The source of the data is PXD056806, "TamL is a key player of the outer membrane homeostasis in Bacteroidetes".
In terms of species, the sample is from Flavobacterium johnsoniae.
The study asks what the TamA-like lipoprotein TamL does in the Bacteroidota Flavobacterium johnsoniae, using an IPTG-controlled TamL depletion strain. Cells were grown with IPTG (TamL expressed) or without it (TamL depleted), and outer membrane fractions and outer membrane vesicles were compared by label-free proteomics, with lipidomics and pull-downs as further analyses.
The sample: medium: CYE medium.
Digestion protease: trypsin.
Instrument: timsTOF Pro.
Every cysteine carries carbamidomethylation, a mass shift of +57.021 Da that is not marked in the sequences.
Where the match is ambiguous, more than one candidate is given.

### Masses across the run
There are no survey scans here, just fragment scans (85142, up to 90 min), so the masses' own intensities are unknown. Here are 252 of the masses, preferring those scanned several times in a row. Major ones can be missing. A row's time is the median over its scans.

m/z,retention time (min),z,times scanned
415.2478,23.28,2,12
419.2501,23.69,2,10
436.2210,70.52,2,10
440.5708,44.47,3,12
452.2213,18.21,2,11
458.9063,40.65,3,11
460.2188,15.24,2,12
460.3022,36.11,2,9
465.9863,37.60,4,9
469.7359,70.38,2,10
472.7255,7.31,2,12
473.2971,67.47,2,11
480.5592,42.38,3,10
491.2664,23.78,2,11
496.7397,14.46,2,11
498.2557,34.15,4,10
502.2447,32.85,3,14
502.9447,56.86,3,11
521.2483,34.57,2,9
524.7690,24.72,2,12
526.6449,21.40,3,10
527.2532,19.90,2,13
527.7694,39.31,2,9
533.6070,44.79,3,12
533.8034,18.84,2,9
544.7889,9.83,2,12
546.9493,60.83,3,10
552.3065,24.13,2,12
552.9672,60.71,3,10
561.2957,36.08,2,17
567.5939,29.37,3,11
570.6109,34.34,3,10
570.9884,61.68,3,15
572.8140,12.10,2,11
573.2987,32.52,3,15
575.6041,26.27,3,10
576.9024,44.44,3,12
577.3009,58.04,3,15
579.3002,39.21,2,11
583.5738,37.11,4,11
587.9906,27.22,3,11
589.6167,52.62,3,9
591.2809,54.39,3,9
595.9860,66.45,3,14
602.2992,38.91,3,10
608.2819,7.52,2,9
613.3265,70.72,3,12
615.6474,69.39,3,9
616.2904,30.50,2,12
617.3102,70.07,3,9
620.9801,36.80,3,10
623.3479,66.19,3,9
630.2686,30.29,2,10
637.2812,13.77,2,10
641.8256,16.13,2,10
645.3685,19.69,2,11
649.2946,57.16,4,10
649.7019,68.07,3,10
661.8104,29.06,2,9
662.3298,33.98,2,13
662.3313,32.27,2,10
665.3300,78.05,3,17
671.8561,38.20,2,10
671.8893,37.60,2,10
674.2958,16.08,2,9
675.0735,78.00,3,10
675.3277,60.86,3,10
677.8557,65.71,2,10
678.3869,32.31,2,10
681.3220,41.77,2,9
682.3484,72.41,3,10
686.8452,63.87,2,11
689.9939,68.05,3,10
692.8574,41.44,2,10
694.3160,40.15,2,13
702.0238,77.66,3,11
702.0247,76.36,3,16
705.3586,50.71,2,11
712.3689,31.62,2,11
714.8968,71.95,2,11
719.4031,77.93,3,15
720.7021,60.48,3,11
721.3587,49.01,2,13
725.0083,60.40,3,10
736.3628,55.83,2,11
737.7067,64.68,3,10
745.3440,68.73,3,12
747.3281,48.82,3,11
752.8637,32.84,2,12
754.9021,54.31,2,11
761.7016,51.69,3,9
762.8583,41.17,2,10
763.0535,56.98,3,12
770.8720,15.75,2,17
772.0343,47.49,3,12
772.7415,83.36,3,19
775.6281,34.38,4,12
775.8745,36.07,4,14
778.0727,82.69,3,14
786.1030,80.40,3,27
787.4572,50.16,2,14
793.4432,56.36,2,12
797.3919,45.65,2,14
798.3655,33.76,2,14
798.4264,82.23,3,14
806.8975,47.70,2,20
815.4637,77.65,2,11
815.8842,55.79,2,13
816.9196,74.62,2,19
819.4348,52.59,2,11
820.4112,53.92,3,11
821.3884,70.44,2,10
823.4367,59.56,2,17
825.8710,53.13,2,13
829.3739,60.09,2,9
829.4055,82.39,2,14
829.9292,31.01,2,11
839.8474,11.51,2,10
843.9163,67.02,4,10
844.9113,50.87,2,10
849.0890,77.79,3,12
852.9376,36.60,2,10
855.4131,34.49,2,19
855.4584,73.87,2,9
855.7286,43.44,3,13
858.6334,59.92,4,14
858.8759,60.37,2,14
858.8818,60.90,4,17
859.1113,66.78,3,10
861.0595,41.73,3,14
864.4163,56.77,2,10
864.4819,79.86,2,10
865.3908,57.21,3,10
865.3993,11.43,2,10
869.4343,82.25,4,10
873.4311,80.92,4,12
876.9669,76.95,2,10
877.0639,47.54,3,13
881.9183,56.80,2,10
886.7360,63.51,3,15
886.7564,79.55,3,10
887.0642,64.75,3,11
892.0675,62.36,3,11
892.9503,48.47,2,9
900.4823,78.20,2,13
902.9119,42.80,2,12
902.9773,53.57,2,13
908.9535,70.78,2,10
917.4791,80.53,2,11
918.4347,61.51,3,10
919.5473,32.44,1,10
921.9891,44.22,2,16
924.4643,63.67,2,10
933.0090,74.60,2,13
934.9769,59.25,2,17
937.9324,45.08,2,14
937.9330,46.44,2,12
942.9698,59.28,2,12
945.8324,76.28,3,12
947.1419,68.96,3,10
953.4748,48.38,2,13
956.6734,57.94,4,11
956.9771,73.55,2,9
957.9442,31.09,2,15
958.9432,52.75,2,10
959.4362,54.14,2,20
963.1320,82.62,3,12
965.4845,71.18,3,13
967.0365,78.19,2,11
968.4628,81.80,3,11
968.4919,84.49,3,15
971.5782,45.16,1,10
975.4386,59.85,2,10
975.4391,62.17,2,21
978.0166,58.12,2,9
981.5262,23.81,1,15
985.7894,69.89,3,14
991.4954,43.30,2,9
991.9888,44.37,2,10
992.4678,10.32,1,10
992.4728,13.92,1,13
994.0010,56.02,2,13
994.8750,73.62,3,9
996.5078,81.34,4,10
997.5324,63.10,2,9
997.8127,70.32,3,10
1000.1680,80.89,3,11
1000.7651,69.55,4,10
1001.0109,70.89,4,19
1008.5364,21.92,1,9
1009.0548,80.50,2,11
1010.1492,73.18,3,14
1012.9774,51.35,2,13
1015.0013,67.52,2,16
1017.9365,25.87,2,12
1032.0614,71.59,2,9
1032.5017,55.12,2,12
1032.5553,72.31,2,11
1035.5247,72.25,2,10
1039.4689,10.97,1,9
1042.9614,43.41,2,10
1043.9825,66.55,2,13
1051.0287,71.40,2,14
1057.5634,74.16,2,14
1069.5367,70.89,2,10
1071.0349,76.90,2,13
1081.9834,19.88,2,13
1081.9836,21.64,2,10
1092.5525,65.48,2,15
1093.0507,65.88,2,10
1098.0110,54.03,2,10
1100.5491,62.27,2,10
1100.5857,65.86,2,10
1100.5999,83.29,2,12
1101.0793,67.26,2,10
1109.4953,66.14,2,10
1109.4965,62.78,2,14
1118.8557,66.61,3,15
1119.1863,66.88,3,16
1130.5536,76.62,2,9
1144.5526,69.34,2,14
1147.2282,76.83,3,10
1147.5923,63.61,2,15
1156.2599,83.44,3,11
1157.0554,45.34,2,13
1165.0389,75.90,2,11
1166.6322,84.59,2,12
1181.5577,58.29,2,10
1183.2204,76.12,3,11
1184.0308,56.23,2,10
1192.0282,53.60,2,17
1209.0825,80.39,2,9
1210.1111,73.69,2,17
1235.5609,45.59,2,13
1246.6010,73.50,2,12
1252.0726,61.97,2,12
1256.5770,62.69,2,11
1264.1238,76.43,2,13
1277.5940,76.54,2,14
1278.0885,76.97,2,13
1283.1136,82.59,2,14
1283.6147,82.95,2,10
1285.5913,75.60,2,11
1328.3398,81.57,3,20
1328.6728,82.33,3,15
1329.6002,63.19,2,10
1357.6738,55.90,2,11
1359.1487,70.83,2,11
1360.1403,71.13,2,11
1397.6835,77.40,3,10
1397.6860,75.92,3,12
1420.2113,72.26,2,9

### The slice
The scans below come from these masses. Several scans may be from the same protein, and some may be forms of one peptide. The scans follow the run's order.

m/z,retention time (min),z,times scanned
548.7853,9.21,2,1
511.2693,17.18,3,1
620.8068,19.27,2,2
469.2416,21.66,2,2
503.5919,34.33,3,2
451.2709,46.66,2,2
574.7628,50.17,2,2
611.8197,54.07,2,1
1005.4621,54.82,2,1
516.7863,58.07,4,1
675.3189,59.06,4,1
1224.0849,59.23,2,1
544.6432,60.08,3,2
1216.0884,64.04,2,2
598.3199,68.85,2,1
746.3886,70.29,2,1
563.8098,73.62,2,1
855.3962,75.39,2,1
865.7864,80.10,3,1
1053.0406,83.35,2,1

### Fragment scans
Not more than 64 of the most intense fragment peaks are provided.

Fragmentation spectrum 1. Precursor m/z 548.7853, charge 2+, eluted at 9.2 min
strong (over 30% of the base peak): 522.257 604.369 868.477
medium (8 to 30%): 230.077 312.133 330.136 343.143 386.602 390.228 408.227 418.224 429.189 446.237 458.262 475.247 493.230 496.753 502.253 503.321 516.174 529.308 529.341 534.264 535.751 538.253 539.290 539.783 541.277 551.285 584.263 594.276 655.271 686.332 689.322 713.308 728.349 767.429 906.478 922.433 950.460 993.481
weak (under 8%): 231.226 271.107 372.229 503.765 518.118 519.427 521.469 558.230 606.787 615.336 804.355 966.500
Peptide: NNTYTIDKK
Estimated confidence: secure
Protein: Aldose 1-epimerase (Fjoh_3438, A5FEB3)
Annotated peaks:
ion	m/z
b3-H2O	312.133
b3	330.136
y3-H2O	372.229
y3	390.228
int TIDK	458.262
int YTID	493.230
y4	503.321
p-H2O++	539.783
y5	604.369
b6-H2O	689.322
y6	767.429
b7-H2O	804.355
y7	868.477
b8	950.460

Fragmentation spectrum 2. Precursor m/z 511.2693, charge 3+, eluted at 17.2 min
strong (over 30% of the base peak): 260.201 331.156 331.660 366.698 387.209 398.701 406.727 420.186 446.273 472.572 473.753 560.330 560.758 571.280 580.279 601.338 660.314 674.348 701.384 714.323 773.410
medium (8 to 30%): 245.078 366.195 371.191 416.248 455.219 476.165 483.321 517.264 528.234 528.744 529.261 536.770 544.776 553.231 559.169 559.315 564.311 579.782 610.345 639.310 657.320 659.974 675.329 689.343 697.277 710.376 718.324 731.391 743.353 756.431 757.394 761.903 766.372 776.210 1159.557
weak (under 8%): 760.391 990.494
Peptide: MKREDVVDNANIK
Estimated confidence: secure
Protein: Phosphoribosylformylglycinamidine cyclo-ligase (SAMN05444388_105101, A0A1M5NRL6)
Annotated peaks:
ion	m/z
y2	260.201
b6-H2O++	371.191
y7++	387.209
b3	416.248
y5	559.315
b10-NH3++	571.280
b10++	579.782
y6-NH3	657.320
b5	660.314
y6	674.348
y7	773.410

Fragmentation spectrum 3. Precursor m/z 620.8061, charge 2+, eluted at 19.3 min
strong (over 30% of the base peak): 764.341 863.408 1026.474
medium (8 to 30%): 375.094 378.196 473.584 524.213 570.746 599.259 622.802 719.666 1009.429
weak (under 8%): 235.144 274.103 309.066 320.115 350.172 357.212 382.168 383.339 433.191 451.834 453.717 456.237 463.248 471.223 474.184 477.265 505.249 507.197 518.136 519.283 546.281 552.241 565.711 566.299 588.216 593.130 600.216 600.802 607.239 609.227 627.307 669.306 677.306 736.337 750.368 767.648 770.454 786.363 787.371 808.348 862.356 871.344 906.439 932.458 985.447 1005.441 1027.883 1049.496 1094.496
Peptide: TLYVSGEESQK
Estimated confidence: secure
Protein: DNA repair protein RadA (radA, A0A1M5R5I6)
Annotated peaks:
ion	m/z
int SGE	274.103
int YVS	350.172
b3	378.196
int EESQ	474.184
b4	477.265
y6	677.306
b7	750.368
y7	764.341
y8	863.408
y9-NH3	1009.429
y9	1026.474
b10	1094.496

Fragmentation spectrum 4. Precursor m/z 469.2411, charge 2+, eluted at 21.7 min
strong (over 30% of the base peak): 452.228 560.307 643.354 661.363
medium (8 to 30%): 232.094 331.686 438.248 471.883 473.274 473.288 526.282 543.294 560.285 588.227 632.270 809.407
Peptide: EFTSNAIR
Estimated confidence: probable
Protein: Trigger factor, N-terminal domain protein (Fjoh_1701, A5FJ86)
Annotated peaks:
ion	m/z
y4	473.288
y5-NH3	543.294
y5	560.307
b6-H2O	632.270
y6-H2O	643.354
y6	661.363

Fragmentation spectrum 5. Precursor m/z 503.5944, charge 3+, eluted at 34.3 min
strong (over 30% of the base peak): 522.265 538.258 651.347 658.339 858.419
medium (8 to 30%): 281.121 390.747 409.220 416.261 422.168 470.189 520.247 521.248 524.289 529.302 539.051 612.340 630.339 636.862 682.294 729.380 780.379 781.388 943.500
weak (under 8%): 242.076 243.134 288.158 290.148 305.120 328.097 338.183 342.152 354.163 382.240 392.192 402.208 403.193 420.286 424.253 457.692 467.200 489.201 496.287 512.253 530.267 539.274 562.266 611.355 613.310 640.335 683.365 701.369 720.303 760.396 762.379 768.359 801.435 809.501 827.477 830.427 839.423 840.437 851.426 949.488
Peptide: KLSAEEAEIEYAR
Estimated confidence: secure
Protein: Trigger factor, N-terminal domain protein (Fjoh_1701, A5FJ86)
Annotated peaks:
ion	m/z
int EI	243.134
b4-H2O	382.240
y3-NH3	392.192
y3	409.220
y4-H2O	520.247
b5	529.302
y4	538.258
b6-H2O	640.335
y5	651.347
b6	658.339
b7	729.380
y6-H2O	762.379
y6	780.379
a8	830.427
y7	851.426
b8	858.419

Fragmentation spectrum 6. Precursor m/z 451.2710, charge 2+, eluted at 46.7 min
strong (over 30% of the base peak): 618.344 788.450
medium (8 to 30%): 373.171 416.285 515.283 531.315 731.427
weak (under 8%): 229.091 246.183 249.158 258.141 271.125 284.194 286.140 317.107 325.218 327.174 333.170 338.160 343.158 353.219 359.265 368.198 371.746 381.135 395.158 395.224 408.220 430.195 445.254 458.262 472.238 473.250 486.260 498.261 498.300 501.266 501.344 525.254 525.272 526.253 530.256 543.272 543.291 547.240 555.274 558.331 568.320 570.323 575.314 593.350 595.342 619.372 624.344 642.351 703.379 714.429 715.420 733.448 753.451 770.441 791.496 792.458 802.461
Peptide: IGLSDGIVK
Estimated confidence: secure
Protein: Ppx/GppA phosphatase (SAMN05444388_1023, A0A1M6XVZ3)
Annotated peaks:
ion	m/z
y2	246.183
b3	284.194
int DGI	286.140
b4-H2O	353.219
y3	359.265
int GLSD	373.171
y4	416.285
a5	458.262
b5	486.260
a6	515.283
b6-H2O	525.272
y5	531.315
b6	543.272
y6	618.344
y7	731.427
y8-H2O	770.441
y8	788.450

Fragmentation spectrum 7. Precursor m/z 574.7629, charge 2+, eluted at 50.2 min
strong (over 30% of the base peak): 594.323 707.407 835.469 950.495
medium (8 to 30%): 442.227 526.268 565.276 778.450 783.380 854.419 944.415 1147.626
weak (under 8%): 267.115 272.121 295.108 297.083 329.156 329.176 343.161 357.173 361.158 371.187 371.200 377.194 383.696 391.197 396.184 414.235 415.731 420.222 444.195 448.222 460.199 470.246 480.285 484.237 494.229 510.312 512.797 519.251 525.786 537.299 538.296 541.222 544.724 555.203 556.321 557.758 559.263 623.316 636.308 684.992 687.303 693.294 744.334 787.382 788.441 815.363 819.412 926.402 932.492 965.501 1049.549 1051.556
Peptide: YMAFATSAMR
Estimated confidence: probable
Protein: Ppx/GppA phosphatase (SAMN05444388_1023, A0A1M6XVZ3)
Annotated peaks:
ion	m/z
a2	267.115
b2	295.108
y3	377.194
y9-H2O++	484.237
y5	565.276
y6	636.308
y7	783.380
y8	854.419
Probably mixed in: VVDGALGGSFVK (2+, m/z 574.82): b5 442.227, y5 537.299, y6 594.323, y7 707.407, y9 835.469, y10 950.495

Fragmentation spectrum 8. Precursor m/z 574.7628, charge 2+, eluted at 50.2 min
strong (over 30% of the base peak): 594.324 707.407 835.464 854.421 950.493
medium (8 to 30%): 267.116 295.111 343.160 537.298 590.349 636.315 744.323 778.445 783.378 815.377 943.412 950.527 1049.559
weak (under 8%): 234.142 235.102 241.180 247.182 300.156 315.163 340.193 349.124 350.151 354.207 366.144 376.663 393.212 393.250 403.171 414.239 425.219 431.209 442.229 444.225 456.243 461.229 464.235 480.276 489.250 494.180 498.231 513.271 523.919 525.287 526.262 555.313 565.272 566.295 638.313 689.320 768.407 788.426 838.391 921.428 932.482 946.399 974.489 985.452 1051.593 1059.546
Same precursor as scan 7 and at about the same time. Shared peaks include that scan's b2, y5, y6, y7 and y8.
Peptide: YMAFATSAMR
Estimated confidence: secure
Protein: Ppx/GppA phosphatase (SAMN05444388_1023, A0A1M6XVZ3)
Annotated peaks:
ion	m/z
a2	267.116
b2	295.111
b3	366.144
y4	464.235
y5	565.272
y6	636.315
y7	783.378
y8	854.421
y9	985.452
Probably mixed in: VVDGALGGSFVK (2+, m/z 574.82): y3 393.250, b5 442.229, y5 537.298, b6 555.313, y6 594.324, y7 707.407, y8 778.445, y9 835.464, y10 950.493, y11 1049.559

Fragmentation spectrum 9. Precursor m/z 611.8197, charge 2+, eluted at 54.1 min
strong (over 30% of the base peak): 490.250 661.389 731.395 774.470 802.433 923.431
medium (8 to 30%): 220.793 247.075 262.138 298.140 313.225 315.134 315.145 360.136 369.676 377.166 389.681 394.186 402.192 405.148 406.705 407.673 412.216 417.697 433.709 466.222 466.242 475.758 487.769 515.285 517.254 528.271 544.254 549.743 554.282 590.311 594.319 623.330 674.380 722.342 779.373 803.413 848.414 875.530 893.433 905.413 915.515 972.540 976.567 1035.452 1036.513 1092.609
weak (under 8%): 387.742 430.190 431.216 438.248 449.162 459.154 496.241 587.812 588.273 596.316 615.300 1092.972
Peptide: MDTTISNSILK
Estimated confidence: probable
Protein: Aldose 1-epimerase (Fjoh_3438, A5FEB3)
Annotated peaks:
ion	m/z
b2	247.075
y7++	387.742
b4	449.162
b5-H2O	544.254
y6	661.389
y7	774.470
y8	875.530
y9	976.567

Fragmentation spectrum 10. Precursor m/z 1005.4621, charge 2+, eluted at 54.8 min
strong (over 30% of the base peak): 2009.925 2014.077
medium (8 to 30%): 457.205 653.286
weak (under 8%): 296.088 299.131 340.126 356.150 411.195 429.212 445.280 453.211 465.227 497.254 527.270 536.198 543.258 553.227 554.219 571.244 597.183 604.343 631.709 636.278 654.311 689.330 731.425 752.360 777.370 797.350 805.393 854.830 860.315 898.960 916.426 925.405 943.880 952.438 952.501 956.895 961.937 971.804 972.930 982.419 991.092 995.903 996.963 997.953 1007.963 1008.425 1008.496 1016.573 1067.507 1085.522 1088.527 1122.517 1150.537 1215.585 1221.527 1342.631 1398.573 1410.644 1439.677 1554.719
Peptide: ENNVNPEQGLYVEADYR
Estimated confidence: secure
Protein: Bacterial surface antigen (D15) domain-containing protein (SAMN05444388_102571, A0A1M5JK11)
Annotated peaks:
ion	m/z
b3-H2O	340.126
a4	429.212
y3	453.211
b4	457.205
y9++	543.258
b5-H2O	553.227
b5-NH3	554.219
b5	571.244
y5	653.286
y6	752.360
y13++	777.370
b7	797.350
b8	925.405
b9	982.419
p-NH3++	996.963
y9-H2O	1067.507
y9	1085.522
y11	1342.631
y12	1439.677
p	2009.925

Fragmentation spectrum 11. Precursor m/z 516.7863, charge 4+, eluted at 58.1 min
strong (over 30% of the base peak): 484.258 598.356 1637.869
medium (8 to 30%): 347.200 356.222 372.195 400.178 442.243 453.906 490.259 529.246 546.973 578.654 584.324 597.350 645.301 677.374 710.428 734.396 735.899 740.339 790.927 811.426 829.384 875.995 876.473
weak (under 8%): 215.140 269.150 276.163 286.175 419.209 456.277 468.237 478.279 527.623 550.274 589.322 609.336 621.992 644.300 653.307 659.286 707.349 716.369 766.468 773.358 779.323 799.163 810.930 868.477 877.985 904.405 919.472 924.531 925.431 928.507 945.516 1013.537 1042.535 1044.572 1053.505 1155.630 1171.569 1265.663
Peptide: IAELGLNSDRADVIIHATR
Estimated confidence: secure
Protein: Ppx/GppA phosphatase (SAMN05444388_1023, A0A1M6XVZ3)
Annotated peaks:
ion	m/z
y2	276.163
a3	286.175
y3	347.200
int RADV	442.243
y4	484.258
y14+++	527.623
y16+++	584.324
b6	597.350
y12++	677.374
y6	710.428
b14++	734.396
b15++	790.927
y15-NH3++	810.930
y15-NH3++ M+1	811.426
y16++	875.995
y8	924.531
b18++	945.516
y15	1637.869

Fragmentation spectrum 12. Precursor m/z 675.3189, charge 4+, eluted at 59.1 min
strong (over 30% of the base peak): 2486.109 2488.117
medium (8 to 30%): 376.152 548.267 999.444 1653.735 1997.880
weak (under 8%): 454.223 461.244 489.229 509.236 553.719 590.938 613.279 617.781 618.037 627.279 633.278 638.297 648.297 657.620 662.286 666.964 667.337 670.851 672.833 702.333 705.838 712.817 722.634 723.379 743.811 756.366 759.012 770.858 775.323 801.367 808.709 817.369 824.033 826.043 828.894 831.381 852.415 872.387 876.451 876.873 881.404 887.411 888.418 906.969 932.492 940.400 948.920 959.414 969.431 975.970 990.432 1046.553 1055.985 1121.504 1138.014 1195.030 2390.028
Peptide: IVPDYLTQDNEHCLIMHADGAGTK
Estimated confidence: probable
Protein: Phosphoribosylformylglycinamidine cyclo-ligase (SAMN05444388_105101, A0A1M5NRL6)
Annotated peaks:
ion	m/z
int PDY	376.152
y6	548.267
y13++	705.838
y8	756.366
y9	887.411
y9 M+1	888.418
y17-NH3++	940.400
y17++	948.920
y18-H2O++	990.432
y18++	999.444
y19++	1055.985
y21++	1195.030
y15	1653.735
y18	1997.880
y22	2486.109

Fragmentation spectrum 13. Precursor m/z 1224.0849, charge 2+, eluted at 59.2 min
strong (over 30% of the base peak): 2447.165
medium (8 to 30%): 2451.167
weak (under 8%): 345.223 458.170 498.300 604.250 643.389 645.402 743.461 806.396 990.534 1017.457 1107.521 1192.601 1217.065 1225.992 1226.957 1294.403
Peptide: QQM[Oxidation]AQFGQVNPSDEEVQGIVAR
Estimated confidence: uncertain
Protein: Trigger factor, N-terminal domain protein (Fjoh_1701, A5FJ86), if the peptide is right
Annotated peaks:
ion	m/z
y3	345.223
b4-NH3	458.170
y5-NH3	498.300
y6	643.389
b9-NH3	1017.457
p	2447.165

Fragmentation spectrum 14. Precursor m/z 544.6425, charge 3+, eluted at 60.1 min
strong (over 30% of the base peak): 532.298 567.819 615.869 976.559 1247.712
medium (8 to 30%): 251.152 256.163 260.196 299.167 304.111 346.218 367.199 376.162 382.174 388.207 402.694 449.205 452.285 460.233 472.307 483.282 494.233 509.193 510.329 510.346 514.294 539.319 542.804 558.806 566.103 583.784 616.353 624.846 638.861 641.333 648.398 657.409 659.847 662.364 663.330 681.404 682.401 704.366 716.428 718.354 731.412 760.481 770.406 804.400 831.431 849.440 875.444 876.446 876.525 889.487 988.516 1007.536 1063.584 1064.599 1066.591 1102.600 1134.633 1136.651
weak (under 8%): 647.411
Peptide: EAAIIASTDLHHLIK
Estimated confidence: uncertain
Runners-up: EAAIIASTDLHHLLK (uncertain)
Mass alone cannot separate the I and L versions.
Protein: Ppx/GppA phosphatase (SAMN05444388_1023, A0A1M6XVZ3)
Annotated peaks, assuming the first:
ion	m/z
y2	260.196
b4-H2O	367.199
int LHH	388.207
y4	510.346
y9++	532.298
y10-H2O++	558.806
y10++	567.819
y5	647.411
y13++	716.428
y6	760.481
y8	976.559
y9	1063.584
y10	1134.633
y11	1247.712

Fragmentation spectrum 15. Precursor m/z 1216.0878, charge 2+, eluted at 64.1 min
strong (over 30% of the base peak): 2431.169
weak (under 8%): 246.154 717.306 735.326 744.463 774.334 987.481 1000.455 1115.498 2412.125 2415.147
Peptide: QQMAQFGQVNPSDEEVQGIVAR
Estimated confidence: uncertain
Protein: Trigger factor, N-terminal domain protein (Fjoh_1701, A5FJ86), if the peptide is right
Annotated peaks:
ion	m/z
y2	246.154
b6-NH3	717.306
b7-NH3	774.334
b9-H2O	1000.455
b10-NH3	1115.498
p	2431.169

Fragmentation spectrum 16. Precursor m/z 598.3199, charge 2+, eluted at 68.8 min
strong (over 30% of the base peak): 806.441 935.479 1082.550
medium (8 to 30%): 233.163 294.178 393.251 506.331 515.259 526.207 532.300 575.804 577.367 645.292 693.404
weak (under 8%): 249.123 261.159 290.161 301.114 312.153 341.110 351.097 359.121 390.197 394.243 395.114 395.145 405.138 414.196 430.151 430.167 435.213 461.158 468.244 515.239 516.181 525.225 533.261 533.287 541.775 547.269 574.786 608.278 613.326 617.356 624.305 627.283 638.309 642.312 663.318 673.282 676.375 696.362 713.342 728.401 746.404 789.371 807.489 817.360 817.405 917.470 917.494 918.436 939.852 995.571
Peptide: LFENDALVFK
Estimated confidence: secure
Protein: Aldose 1-epimerase (Fjoh_3438, A5FEB3)
Annotated peaks:
ion	m/z
a2	233.163
b2	261.159
y2	294.178
int NDA	301.114
int END-H2O	341.110
int END	359.121
b3	390.197
y3	393.251
int NDAL	414.196
y8++	468.244
y4	506.331
y9-NH3++	533.261
y9++	541.775
y5	577.367
b6-NH3	673.282
y7	806.441
y8-H2O	917.470
y8	935.479
y9	1082.550

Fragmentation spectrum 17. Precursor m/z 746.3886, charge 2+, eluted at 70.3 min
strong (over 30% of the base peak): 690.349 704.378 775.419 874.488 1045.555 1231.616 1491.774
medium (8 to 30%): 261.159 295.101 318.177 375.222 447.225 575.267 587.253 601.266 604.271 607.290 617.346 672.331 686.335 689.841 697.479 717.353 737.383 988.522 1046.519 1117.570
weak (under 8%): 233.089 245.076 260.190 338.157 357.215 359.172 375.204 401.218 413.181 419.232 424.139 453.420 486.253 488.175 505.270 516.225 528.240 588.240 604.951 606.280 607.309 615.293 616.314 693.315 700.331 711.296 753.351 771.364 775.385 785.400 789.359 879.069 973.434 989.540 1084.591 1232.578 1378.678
Peptide: LFGEGNVASLEDLK
Estimated confidence: secure
Protein: Trigger factor, N-terminal domain protein (Fjoh_1701, A5FJ86)
Annotated peaks:
ion	m/z
int ED	245.076
b2	261.159
b3	318.177
y3-H2O	357.215
y3	375.222
b4	447.225
y4-H2O	486.253
b6-NH3	601.266
y12-H2O++	607.309
y12++	616.314
y5	617.346
y13++	689.841
b7-NH3	700.331
y6	704.378
b7	717.353
p-H2O++	737.383
b8-NH3	771.364
y7	775.419
y8	874.488
b10	988.522
y10	1045.555
b11	1117.570
y12	1231.616
b12	1232.578
y13	1378.678
p	1491.774

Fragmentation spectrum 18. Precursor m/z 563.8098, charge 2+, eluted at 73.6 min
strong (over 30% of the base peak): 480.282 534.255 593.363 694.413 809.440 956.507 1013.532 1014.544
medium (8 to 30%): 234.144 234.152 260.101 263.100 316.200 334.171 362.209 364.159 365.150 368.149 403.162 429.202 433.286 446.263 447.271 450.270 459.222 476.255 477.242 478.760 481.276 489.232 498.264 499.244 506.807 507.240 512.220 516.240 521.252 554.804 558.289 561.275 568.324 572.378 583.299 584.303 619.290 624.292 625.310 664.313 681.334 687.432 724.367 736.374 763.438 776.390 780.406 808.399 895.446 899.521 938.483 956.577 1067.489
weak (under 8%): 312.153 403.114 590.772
Peptide: LGFDTIFVSK
Estimated confidence: secure
Protein: DNA repair protein RadA (radA, A0A1M5R5I6)
Annotated peaks:
ion	m/z
y2	234.144
int FD	263.100
int TIF	362.209
y8++	478.760
y4	480.282
y9-H2O++	498.264
b5-H2O	516.240
b5	534.255
p-H2O++	554.804
y5	593.363
y6	694.413
b7-H2O	776.390
y7	809.440
y8	956.507
y9	1013.532

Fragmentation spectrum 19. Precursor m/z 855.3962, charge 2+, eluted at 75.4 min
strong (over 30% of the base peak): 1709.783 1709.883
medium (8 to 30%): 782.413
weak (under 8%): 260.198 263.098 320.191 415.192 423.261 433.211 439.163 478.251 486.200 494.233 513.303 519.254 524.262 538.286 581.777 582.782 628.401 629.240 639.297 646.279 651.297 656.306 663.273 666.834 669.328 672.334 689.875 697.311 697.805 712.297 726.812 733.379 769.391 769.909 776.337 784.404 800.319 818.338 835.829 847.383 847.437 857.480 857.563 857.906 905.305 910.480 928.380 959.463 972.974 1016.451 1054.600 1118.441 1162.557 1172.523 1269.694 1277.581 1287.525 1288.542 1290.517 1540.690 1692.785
Peptide: GLFDDDHQLMDYLK
Estimated confidence: secure
Protein: Trigger factor, N-terminal domain protein (Fjoh_1701, A5FJ86)
Annotated peaks:
ion	m/z
y2	260.198
b4-H2O	415.192
y3	423.261
b4	433.211
y8++	524.262
y4	538.286
y9++	581.777
y10++	639.297
b6	663.273
y5	669.328
y6	782.413
b7	800.319
y7	910.480
b8	928.380
y9	1162.557
b10	1172.523
y10	1277.581
b11	1287.525
p	1709.783

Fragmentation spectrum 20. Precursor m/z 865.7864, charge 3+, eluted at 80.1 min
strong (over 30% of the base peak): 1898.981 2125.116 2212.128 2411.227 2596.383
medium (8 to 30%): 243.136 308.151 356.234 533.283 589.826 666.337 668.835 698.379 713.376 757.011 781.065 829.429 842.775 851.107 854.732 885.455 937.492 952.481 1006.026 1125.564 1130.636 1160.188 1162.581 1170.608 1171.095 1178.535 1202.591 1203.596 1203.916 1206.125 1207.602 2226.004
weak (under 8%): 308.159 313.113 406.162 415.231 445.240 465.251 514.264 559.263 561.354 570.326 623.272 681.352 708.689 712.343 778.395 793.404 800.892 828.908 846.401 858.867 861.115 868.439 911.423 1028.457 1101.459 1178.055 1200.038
Peptide: ALAQSNIQITFDDLKEFTSNAIR
Estimated confidence: secure
Protein: Trigger factor, N-terminal domain protein (Fjoh_1701, A5FJ86)
Annotated peaks:
ion	m/z
y9++	533.283
y10++	589.826
b7-NH3	681.352
b7	698.379
y13++	778.395
y14++	828.908
y15++	885.455
y8	937.492
y17++	1006.026
y20++	1170.608
b22-NH3++	1202.591
y21++	1206.125
y18	2125.116
y19	2212.128
y21	2411.227

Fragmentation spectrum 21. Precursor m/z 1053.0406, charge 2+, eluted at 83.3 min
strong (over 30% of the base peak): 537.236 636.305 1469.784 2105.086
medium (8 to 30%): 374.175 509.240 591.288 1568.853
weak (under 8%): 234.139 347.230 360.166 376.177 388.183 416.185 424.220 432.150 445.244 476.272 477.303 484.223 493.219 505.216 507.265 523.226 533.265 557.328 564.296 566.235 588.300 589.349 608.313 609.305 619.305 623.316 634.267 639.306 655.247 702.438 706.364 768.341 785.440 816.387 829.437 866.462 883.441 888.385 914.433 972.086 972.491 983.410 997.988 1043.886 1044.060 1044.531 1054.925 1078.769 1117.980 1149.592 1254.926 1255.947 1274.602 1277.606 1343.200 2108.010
Peptide: MELYVPENIAQDIIEISK
Estimated confidence: uncertain
Runners-up: MEIYVPENIAQDIIEISK (uncertain)
Mass alone cannot separate the I and L versions.
Protein: Phosphoribosylformylglycinamidine cyclo-ligase (SAMN05444388_105101, A0A1M5NRL6)
Annotated peaks, assuming the first:
ion	m/z
y3	347.230
b3	374.175
y4	476.272
a4	509.240
b4	537.236
y5	589.349
a5	608.313
b5	636.305
y6	702.438
y15++	866.462
p-NH3++	1044.531
y13	1469.784
y14	1568.853
p	2105.086

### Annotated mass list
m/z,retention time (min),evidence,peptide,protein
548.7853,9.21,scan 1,NNTYTIDKK,Aldose 1-epimerase (A5FEB3)
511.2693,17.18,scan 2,MKREDVVDNANIK,Phosphoribosylformylglycinamidine cyclo-ligase (A0A1M5NRL6)
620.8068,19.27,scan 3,TLYVSGEESQK,radA
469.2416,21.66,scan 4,EFTSNAIR,"Trigger factor, N-terminal domain protein (A5FJ86)"
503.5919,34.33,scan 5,KLSAEEAEIEYAR,"Trigger factor, N-terminal domain protein (A5FJ86)"
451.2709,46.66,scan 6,IGLSDGIVK,Ppx/GppA phosphatase (A0A1M6XVZ3)
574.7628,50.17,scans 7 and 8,YMAFATSAMR,Ppx/GppA phosphatase (A0A1M6XVZ3)
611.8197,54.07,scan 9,MDTTISNSILK,Aldose 1-epimerase (A5FEB3)
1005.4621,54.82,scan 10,ENNVNPEQGLYVEADYR,Bacterial surface antigen (D15) domain-containing protein (A0A1M5JK11)
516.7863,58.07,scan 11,IAELGLNSDRADVIIHATR,Ppx/GppA phosphatase (A0A1M6XVZ3)
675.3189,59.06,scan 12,IVPDYLTQDNEHCLIMHADGAGTK,Phosphoribosylformylglycinamidine cyclo-ligase (A0A1M5NRL6)
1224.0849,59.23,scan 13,QQM[Oxidation]AQFGQVNPSDEEVQGIVAR (uncertain),"Trigger factor, N-terminal domain protein (A5FJ86), if the peptide is right"
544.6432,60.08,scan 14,EAAIIASTDLHHLIK (I or L uncertain),Ppx/GppA phosphatase (A0A1M6XVZ3)
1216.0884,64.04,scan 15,QQMAQFGQVNPSDEEVQGIVAR (uncertain),"Trigger factor, N-terminal domain protein (A5FJ86), if the peptide is right"
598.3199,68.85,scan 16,LFENDALVFK,Aldose 1-epimerase (A5FEB3)
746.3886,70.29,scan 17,LFGEGNVASLEDLK,"Trigger factor, N-terminal domain protein (A5FJ86)"
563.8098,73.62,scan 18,LGFDTIFVSK,radA
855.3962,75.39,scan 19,GLFDDDHQLMDYLK,"Trigger factor, N-terminal domain protein (A5FJ86)"
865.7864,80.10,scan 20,ALAQSNIQITFDDLKEFTSNAIR,"Trigger factor, N-terminal domain protein (A5FJ86)"
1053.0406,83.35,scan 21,MELYVPENIAQDIIEISK (I or L uncertain),Phosphoribosylformylglycinamidine cyclo-ligase (A0A1M5NRL6)

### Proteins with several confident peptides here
- Scans 1, 9 and 16: 3 peptides of Aldose 1-epimerase (Fjoh_3438, A5FEB3). These scans cover residues 1-11, 57-65 and 194-203 of its 284 residues.
- Scans 2, 12 and 21: 3 peptides of Phosphoribosylformylglycinamidine cyclo-ligase (SAMN05444388_105101, A0A1M5NRL6). These scans cover residues 40-63, 170-182 and 344-361 of its 392 residues.
- Scans 3 and 18: 2 peptides of DNA repair protein RadA (radA, A0A1M5R5I6). These scans cover residues 119-129 and 416-425 of its 453 residues.
- Scans 4, 5, 17, 19 and 20: 5 peptides of Trigger factor, N-terminal domain protein (Fjoh_1701, A5FJ86). These scans cover residues 210-223, 259-272, 323-335 and 349-371 of its 440 residues. Scans 13 and 15 may belong here too.
- Scans 6, 7, 8, 11 and 14: 4 peptides of Ppx/GppA phosphatase (SAMN05444388_1023, A0A1M6XVZ3). These scans cover residues 83-92, 120-134, 244-262 and 281-289 of its 296 residues.